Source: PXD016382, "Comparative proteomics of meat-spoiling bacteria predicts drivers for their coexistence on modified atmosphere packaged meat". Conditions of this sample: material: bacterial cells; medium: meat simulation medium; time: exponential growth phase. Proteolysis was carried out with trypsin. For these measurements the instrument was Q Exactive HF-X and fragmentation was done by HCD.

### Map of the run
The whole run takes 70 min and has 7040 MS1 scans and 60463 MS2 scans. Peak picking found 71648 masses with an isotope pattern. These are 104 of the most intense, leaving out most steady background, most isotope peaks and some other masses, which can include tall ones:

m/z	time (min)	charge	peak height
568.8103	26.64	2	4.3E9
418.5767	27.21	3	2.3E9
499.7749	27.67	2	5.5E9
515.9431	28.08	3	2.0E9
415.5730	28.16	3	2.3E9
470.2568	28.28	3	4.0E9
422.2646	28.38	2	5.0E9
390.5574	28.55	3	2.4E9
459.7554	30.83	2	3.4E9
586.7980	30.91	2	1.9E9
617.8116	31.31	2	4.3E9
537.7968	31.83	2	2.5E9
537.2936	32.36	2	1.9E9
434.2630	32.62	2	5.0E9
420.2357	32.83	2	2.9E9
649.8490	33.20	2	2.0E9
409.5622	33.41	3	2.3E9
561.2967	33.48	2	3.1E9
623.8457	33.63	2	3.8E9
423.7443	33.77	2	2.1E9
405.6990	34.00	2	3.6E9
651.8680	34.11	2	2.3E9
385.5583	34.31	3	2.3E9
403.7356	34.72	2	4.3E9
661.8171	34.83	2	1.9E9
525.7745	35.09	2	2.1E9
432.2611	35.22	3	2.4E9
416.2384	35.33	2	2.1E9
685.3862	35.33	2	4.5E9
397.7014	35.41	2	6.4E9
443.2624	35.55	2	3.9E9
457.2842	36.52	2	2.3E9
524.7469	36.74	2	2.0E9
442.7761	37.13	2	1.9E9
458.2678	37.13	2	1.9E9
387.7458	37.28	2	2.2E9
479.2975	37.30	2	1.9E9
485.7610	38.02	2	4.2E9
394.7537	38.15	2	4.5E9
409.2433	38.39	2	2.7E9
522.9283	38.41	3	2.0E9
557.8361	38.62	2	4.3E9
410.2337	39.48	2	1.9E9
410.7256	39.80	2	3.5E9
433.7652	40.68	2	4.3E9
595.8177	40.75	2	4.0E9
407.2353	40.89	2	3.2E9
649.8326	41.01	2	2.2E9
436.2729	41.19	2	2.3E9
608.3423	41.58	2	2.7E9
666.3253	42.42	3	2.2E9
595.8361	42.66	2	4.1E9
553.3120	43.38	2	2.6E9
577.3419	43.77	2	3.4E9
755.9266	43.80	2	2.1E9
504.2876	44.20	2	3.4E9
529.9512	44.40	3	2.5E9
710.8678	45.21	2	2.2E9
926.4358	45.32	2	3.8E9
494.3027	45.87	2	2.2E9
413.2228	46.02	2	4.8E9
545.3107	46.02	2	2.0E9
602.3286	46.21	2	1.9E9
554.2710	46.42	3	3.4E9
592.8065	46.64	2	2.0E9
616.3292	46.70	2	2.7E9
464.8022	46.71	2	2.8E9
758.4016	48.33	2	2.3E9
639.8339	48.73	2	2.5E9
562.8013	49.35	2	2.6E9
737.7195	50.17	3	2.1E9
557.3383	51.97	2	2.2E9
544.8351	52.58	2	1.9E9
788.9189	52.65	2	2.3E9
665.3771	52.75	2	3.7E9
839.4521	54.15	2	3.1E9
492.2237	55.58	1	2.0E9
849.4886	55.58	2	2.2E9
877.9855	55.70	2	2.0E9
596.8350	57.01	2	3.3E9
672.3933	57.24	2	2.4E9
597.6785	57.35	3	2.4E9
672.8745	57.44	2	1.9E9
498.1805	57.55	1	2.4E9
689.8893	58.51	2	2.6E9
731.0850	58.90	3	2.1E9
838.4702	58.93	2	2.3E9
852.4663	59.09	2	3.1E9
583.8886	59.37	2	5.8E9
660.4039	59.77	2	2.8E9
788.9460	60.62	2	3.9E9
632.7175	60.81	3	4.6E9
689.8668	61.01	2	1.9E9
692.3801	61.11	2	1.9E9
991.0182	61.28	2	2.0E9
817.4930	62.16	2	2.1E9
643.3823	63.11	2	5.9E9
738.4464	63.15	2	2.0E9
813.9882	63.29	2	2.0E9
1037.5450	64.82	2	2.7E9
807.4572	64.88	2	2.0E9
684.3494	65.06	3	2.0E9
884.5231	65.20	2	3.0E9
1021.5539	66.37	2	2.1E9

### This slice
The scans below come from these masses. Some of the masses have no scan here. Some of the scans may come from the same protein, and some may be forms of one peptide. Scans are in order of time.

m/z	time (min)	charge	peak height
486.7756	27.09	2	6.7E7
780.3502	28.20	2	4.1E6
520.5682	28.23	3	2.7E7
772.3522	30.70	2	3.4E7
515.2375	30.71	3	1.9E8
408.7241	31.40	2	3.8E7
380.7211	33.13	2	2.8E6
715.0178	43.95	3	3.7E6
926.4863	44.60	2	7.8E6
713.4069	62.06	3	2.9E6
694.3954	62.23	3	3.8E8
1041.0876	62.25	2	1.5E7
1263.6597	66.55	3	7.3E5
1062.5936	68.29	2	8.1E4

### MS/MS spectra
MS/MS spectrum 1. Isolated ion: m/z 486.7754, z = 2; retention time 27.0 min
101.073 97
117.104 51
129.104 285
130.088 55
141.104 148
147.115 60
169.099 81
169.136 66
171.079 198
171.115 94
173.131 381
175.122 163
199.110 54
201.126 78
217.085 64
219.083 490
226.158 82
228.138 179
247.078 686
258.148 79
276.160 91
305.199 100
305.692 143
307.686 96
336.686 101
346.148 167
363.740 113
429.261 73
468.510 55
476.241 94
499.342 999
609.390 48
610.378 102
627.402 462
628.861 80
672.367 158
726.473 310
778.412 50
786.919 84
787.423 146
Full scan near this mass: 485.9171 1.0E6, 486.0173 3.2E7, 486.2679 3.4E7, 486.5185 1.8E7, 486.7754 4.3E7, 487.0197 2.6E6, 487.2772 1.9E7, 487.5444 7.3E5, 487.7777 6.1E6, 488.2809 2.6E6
Candidate: DMVQPVKR
Confidence: 99%
Source protein: Dihydrolipoyl dehydrogenase (lpdA, A0A1D2LH46)
Identified fragments: imm. Q (101.073), y1 (175.122), a2 (219.083), internal VQ (228.138), b2 (247.078), y5-17^2+ (305.692), b3 (346.148), y6^2+ (363.740), y7^2+ (429.261), y4 (499.342), y5-17 (610.378), y5 (627.402), y6 (726.473)

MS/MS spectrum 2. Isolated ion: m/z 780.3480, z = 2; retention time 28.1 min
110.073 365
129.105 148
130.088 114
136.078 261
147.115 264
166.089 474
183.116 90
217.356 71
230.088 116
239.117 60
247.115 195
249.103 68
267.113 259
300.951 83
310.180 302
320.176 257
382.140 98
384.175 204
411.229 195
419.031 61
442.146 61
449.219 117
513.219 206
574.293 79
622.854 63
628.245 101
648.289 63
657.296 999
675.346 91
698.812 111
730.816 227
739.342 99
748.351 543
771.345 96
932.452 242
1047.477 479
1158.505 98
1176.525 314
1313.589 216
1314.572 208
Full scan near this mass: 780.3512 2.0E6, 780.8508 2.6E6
Candidate: VM(+15.99)HEN(+0.98)GAETYTYK
Confidence: 99%
Source protein: Dihydrolipoyl dehydrogenase (lpdA, A0A1D2LH46)
Identified fragments: imm. H (110.073), y1-18 (129.105), y1-17 (130.088), imm. Y (136.078), y1 (147.115), b2-64 (183.116), internal HE-28 (239.117), b2 (247.115), internal HE-18 (249.103), internal HE (267.113), y2 (310.180), b3-64 (320.176), internal HEN(+0.98) (382.140), b3 (384.175), y3 (411.229), b4-64 (449.219), b4 (513.219), y4 (574.293), b5 (628.245), y11-18^2+ (648.289), y11^2+ (657.296), y5 (675.346), y12-64^2+ (698.812), y12^2+ (730.816), p-64^2+ (748.351), p-18^2+ (771.345), y8 (932.452), y9 (1047.477), y10-18 (1158.505), y10 (1176.525), y11 (1313.589)

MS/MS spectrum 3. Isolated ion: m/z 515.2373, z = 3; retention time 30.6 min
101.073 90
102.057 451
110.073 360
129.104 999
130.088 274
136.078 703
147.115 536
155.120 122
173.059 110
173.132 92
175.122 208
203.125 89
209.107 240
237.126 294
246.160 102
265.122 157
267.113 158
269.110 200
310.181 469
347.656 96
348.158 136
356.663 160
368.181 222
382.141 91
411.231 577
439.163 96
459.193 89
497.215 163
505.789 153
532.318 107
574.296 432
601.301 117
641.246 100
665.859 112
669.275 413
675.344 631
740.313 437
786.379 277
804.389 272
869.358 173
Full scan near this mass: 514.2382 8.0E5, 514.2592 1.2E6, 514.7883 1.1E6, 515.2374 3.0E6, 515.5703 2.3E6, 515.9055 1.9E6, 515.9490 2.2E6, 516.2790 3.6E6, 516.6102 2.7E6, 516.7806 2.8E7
Compared with scan 2, this peptide measures about 15.99 Da lighter. The peaks in common include scan 2's y1, y2, y3, y4 and y5. Moved by the same mass: scan 2's b3 to 368.181.
Candidate: VMHEN(+0.98)GAETYTYK
Confidence: 95%
Source protein: Dihydrolipoyl dehydrogenase (lpdA, A0A1D2LH46)
Identified fragments: imm. E (102.057), imm. H (110.073), y1-18 (129.104), y1-17 (130.088), imm. Y (136.078), y1 (147.115), internal N(+0.98)G (173.059), a2 (203.125), internal TY-28 (237.126), internal TY (265.122), internal HE (267.113), internal MH (269.110), y2 (310.181), b3 (368.181), internal HEN(+0.98) (382.141), y3 (411.231), internal HEN(+0.98)G (439.163), y4 (574.296), b6 (669.275), y5 (675.344), b7 (740.313), y6-18 (786.379), y6 (804.389), b8 (869.358)

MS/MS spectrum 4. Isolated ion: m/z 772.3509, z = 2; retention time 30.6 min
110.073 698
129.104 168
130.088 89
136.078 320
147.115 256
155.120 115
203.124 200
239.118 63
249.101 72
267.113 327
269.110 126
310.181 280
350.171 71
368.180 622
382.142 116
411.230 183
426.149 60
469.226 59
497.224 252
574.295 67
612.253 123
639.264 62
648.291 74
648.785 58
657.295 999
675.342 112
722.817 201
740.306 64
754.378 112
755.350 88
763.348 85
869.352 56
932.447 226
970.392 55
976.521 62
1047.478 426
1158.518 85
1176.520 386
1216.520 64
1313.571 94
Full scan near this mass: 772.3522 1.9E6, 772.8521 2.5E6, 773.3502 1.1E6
The same neutral mass as scan 3, at another charge and at about the same time. The peaks in common include that scan's b3, b7, b8, y1, y2, y3, y4 and y5.
Candidate: VMHEN(+0.98)GAETYTYK
Confidence: 99%
Source protein: Dihydrolipoyl dehydrogenase (lpdA, A0A1D2LH46)
Identified fragments: imm. H (110.073), y1-18 (129.104), y1-17 (130.088), imm. Y (136.078), y1 (147.115), a2 (203.124), internal HE-28 (239.118), internal HE-18 (249.101), internal HE (267.113), internal MH (269.110), y2 (310.181), b3-18 (350.171), b3 (368.180), internal HEN(+0.98) (382.142), y3 (411.230), a4 (469.226), b4 (497.224), y4 (574.295), b5 (612.253), y11-18^2+ (648.291), y11-17^2+ (648.785), y11^2+ (657.295), y5 (675.342), y12^2+ (722.817), b7 (740.306), p-18^2+ (763.348), b8 (869.352), y8 (932.447), y9 (1047.478), y10-18 (1158.518), y10 (1176.520), b11-18 (1216.520), y11 (1313.571)

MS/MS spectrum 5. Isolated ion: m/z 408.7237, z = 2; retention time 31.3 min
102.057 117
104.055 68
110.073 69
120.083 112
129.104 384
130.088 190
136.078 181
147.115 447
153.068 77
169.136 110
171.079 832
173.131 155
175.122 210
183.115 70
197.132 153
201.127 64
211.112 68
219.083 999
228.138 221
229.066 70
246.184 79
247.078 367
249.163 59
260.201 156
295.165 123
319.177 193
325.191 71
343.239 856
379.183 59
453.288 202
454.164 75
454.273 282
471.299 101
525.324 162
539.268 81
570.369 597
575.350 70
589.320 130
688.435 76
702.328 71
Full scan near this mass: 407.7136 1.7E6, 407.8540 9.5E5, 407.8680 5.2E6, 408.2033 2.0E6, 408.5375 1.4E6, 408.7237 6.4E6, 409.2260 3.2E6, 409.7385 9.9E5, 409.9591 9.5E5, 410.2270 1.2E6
Relative to scan 1, the neutral mass is about 156.10 Da lighter. Shared peaks include scan 1's b2. Moved by the same mass: scan 1's y4 to 343.239 (y3 here), y5 to 471.299 (y4 here), y6 to 570.369 (y5 here).
Candidate: DMVQPVK
Confidence: 99%
Source protein: Dihydrolipoyl dehydrogenase (lpdA, A0A1D2LH46)
Identified fragments: imm. M (104.055), y1-18 (129.104), y1-17 (130.088), y1 (147.115), internal PV-28 (169.136), internal PV (197.132), a2 (219.083), internal VQ (228.138), b2-18 (229.066), y2 (246.184), b2 (247.078), internal VQP (325.191), y3 (343.239), y4-18 (453.288), y4-17 (454.273), y4 (471.299), y5 (570.369)

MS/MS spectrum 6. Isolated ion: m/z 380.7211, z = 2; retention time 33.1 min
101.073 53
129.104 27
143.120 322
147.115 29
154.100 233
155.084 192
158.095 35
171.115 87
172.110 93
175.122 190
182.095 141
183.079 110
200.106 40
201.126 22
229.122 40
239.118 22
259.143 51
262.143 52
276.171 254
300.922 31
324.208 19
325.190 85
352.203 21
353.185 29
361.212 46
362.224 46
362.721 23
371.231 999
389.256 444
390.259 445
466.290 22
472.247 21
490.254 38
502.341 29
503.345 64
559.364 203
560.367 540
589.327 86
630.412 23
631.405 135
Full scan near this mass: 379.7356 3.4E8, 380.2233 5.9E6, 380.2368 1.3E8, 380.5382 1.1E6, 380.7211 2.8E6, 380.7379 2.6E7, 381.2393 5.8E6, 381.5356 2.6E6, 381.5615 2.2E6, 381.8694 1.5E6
Candidate: GLVEVDK with an M+1 precursor
Confidence: 90%
Source protein: Dihydrolipoyl dehydrogenase (lpdA, A0A1D2LH46)
Identified fragments: y1-18 (129.104), a2 (143.120), y1 (147.115), b2 (171.115), y2 (262.143), y3 (361.212), y4-18 (472.247), y4 (490.254), y5 (589.327)

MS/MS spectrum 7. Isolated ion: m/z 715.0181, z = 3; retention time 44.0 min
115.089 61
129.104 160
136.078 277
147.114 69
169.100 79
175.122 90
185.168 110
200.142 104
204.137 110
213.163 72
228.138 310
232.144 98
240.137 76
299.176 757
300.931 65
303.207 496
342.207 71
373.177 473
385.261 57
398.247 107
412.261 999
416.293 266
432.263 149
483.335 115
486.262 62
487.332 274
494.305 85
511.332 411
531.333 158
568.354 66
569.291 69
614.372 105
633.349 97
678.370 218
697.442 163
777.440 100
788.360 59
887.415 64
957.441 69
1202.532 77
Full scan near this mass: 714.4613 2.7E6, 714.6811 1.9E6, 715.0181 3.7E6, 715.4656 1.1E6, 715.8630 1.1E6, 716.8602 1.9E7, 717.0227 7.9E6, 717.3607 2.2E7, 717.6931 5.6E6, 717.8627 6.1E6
Candidate: ANDKEETVEADYVM(+15.99)VTVGR with an M+1 precursor
Confidence: 90%
Source protein: Dihydrolipoyl dehydrogenase (lpdA, A0A1D2LH46)
Identified fragments: imm. Y (136.078), y1 (175.122), y2 (232.144), y4 (432.263), y5 (531.333), y6-64 (614.372), y6 (678.370), y7 (777.440), b7 (788.360), b8 (887.415), b11 (1202.532)

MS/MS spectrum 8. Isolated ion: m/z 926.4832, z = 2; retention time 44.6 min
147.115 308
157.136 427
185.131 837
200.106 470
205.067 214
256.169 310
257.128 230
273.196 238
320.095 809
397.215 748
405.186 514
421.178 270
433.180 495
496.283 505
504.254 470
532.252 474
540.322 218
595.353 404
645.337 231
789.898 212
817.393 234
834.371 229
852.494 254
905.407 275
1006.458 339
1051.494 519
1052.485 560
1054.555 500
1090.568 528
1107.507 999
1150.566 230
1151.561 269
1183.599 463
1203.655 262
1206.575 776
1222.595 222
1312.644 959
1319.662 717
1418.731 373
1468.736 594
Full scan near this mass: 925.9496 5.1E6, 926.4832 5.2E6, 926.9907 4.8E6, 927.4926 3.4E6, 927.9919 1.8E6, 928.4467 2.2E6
Candidate: ALAQGVEESDTGVVVSYK
Confidence: 99%
Source protein: Dihydrolipoyl dehydrogenase (lpdA, A0A1D2LH46)
Identified fragments: y1 (147.115), a2 (157.136), b2 (185.131), b3 (256.169), internal AQG (257.128), y3 (397.215), y4 (496.283), b6 (540.322), y5 (595.353), y15-18^2+ (789.898), y8 (852.494), y10 (1054.555), y11 (1183.599), y12 (1312.644), y14 (1468.736)
Likely also present: GM(+15.99)DIVIVTTANTDEEAR/2 at m/z 925.95, with b2 (205.067), b3 (320.095), b4 (433.180), b5 (532.252), b6 (645.337), y7 (834.371), y8 (905.407), y9 (1006.458), y10 (1107.507), y11 (1206.575), y12 (1319.662), y13 (1418.731)

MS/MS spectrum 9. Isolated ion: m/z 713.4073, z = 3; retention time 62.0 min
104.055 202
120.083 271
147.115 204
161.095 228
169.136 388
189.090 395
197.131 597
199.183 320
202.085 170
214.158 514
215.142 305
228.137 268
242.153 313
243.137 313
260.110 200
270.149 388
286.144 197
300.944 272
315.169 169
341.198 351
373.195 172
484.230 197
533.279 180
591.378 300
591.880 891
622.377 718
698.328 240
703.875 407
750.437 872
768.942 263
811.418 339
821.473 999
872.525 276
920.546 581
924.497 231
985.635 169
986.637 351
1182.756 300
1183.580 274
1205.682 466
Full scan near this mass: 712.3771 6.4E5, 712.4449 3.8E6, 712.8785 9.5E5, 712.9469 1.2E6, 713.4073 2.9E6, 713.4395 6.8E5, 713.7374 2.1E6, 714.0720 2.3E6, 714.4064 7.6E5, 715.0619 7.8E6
Candidate: TSVSNIFAIGDIVAGAPLAH(+57.02)K
Confidence: 40%
Source protein: Dihydrolipoyl dehydrogenase (lpdA, A0A1D2LH46), if the peptide is right
Identified fragments: imm. F (120.083), y1 (147.115), a2 (161.095), b2 (189.090), internal SN (202.085), internal NI (228.137), internal AIG (242.153), b3-18 (270.149), internal IGD (286.144), internal SNI (315.169), y2 (341.198), y5 (622.377), y7 (750.437), y15^2+ (768.942), y8 (821.473), y9 (920.546), y12 (1205.682)

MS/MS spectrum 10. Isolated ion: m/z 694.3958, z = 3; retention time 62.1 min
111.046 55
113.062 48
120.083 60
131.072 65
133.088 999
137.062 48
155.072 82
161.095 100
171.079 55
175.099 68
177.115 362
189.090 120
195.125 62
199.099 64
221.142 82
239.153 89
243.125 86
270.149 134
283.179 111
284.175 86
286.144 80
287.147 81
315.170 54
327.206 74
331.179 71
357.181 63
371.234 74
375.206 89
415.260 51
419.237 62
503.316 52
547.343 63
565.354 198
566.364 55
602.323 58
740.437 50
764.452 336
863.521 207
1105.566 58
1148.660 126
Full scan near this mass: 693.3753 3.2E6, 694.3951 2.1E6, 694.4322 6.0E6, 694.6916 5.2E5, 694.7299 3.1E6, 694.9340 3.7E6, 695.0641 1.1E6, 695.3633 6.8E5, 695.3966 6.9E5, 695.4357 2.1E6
Candidate: TSVSNIFAIGDIVAGAPLAHK
Confidence: 90%
Source protein: Dihydrolipoyl dehydrogenase (lpdA, A0A1D2LH46)
Identified fragments: imm. F (120.083), a2 (161.095), b2-18 (171.079), b2 (189.090), b3-18 (270.149), y5^2+ (283.179), y2 (284.175), internal IGD (286.144), internal SNI (315.170), b4-18 (357.181), internal NIF (375.206), y5 (565.354), b6 (602.323), y15^2+ (740.437), y8 (764.452), y9 (863.521), b11 (1105.566), y12 (1148.660)

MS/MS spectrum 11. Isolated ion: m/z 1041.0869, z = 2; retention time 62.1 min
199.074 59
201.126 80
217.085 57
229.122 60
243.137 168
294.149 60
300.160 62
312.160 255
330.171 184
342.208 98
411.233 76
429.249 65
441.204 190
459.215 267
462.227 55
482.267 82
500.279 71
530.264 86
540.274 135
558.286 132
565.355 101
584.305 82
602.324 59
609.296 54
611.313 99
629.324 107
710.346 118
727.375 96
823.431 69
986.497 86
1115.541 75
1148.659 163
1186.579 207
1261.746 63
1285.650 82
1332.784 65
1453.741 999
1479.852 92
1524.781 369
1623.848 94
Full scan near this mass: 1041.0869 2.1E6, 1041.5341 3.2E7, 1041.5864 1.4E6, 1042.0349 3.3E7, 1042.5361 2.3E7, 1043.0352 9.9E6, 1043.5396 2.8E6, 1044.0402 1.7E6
Same neutral mass as scan 10, at another charge and at about the same time. Shared peaks include scan 10's b6, y5 and y12.
Candidate: TSVSNIFAIGDIVAGAPLAHK
Confidence: 90%
Source protein: Dihydrolipoyl dehydrogenase (lpdA, A0A1D2LH46)
Identified fragments: y5 (565.355), b6 (602.324), y12 (1148.659), y13 (1261.746), y14 (1332.784), y15 (1479.852)
Likely also present: ESLEVAPAVAEYLTFDAEK/2 at m/z 1041.53, with b2 (217.085), b3 (330.171), b4 (459.215), y4 (462.227), b5 (558.286), y5 (609.296), b6 (629.324), y6 (710.346), y7 (823.431), y8 (986.497), y9 (1115.541), y10 (1186.579), y11 (1285.650), y13 (1453.741), y14 (1524.781), y15 (1623.848)

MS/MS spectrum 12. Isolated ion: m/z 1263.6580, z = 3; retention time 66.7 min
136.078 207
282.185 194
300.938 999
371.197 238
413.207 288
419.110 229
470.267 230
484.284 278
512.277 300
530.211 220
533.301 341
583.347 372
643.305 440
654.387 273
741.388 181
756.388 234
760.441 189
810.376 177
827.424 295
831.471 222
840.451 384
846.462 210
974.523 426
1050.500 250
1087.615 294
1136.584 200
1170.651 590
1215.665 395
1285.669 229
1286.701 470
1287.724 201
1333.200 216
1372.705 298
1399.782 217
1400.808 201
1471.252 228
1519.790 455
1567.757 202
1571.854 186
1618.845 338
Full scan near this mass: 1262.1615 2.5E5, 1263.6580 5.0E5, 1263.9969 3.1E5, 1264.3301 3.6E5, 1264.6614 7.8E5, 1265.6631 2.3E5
Candidate: VAAEVIAGEPSEVDYIVM(+15.99)PAIVFSDPEIAQVGLSEK
Confidence: 90%
Source protein: Dihydrolipoyl dehydrogenase (lpdA, A0A1D2LH46)
Identified fragments: imm. Y (136.078), internal PAI (282.185), b4 (371.197), internal PSEV (413.207), b5 (470.267), y5 (533.301), b6 (583.347), b7 (654.387), y7 (760.441), y8 (831.471), b9 (840.451), y11 (1170.651), y12 (1285.669), y13 (1372.705), y14 (1519.790), y15 (1618.845)

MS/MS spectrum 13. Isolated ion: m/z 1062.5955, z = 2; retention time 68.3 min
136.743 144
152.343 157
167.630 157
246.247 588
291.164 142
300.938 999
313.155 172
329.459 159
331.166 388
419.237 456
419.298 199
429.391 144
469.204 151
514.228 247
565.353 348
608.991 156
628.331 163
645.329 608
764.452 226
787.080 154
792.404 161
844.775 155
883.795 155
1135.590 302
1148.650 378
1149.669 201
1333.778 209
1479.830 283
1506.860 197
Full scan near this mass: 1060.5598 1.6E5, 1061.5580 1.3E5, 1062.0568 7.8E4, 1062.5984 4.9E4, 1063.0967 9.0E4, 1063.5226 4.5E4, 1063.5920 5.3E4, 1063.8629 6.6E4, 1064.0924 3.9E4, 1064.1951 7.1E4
Candidate: (+43.01)-TSVSNIFAIGDIVAGAPLAHK
Confidence: 40%
Source protein: Dihydrolipoyl dehydrogenase (lpdA, A0A1D2LH46), if the peptide is right
Identified fragments: b3-18 (313.155), b3 (331.166), b5-18 (514.228), y5 (565.353), b6 (645.329), y8 (764.452), b7 (792.404), y12 (1148.650)

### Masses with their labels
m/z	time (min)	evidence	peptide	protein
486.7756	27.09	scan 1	DMVQPVKR	lpdA
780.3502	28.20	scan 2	VM(+15.99)HEN(+0.98)GAETYTYK	lpdA
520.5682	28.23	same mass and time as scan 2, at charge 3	VM(+15.99)HEN(+0.98)GAETYTYK	lpdA
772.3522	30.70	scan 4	VMHEN(+0.98)GAETYTYK	lpdA
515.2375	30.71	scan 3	VMHEN(+0.98)GAETYTYK	lpdA
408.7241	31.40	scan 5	DMVQPVK	lpdA
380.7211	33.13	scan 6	GLVEVDK with an M+1 precursor	lpdA
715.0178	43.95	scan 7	ANDKEETVEADYVM(+15.99)VTVGR with an M+1 precursor	lpdA
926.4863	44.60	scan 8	ALAQGVEESDTGVVVSYK	lpdA
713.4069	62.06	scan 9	TSVSNIFAIGDIVAGAPLAH(+57.02)K (only a guess)	lpdA, if the peptide is right
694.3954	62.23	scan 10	TSVSNIFAIGDIVAGAPLAHK	lpdA
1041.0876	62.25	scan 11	TSVSNIFAIGDIVAGAPLAHK	lpdA
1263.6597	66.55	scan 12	VAAEVIAGEPSEVDYIVM(+15.99)PAIVFSDPEIAQVGLSEK	lpdA
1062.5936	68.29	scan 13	(+43.01)-TSVSNIFAIGDIVAGAPLAHK (only a guess)	lpdA, if the peptide is right

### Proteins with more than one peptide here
- Scans 1, 2, 3, 4, 5, 6, 7, 8, 10, 11 and 12: 8 peptides of Dihydrolipoyl dehydrogenase (lpdA, A0A1D2LH46). These scans cover residues 129-141, 218-225, 238-274, 294-300, 304-324 and 331-366 of its 467 residues. Scans 9 and 13 may belong here too.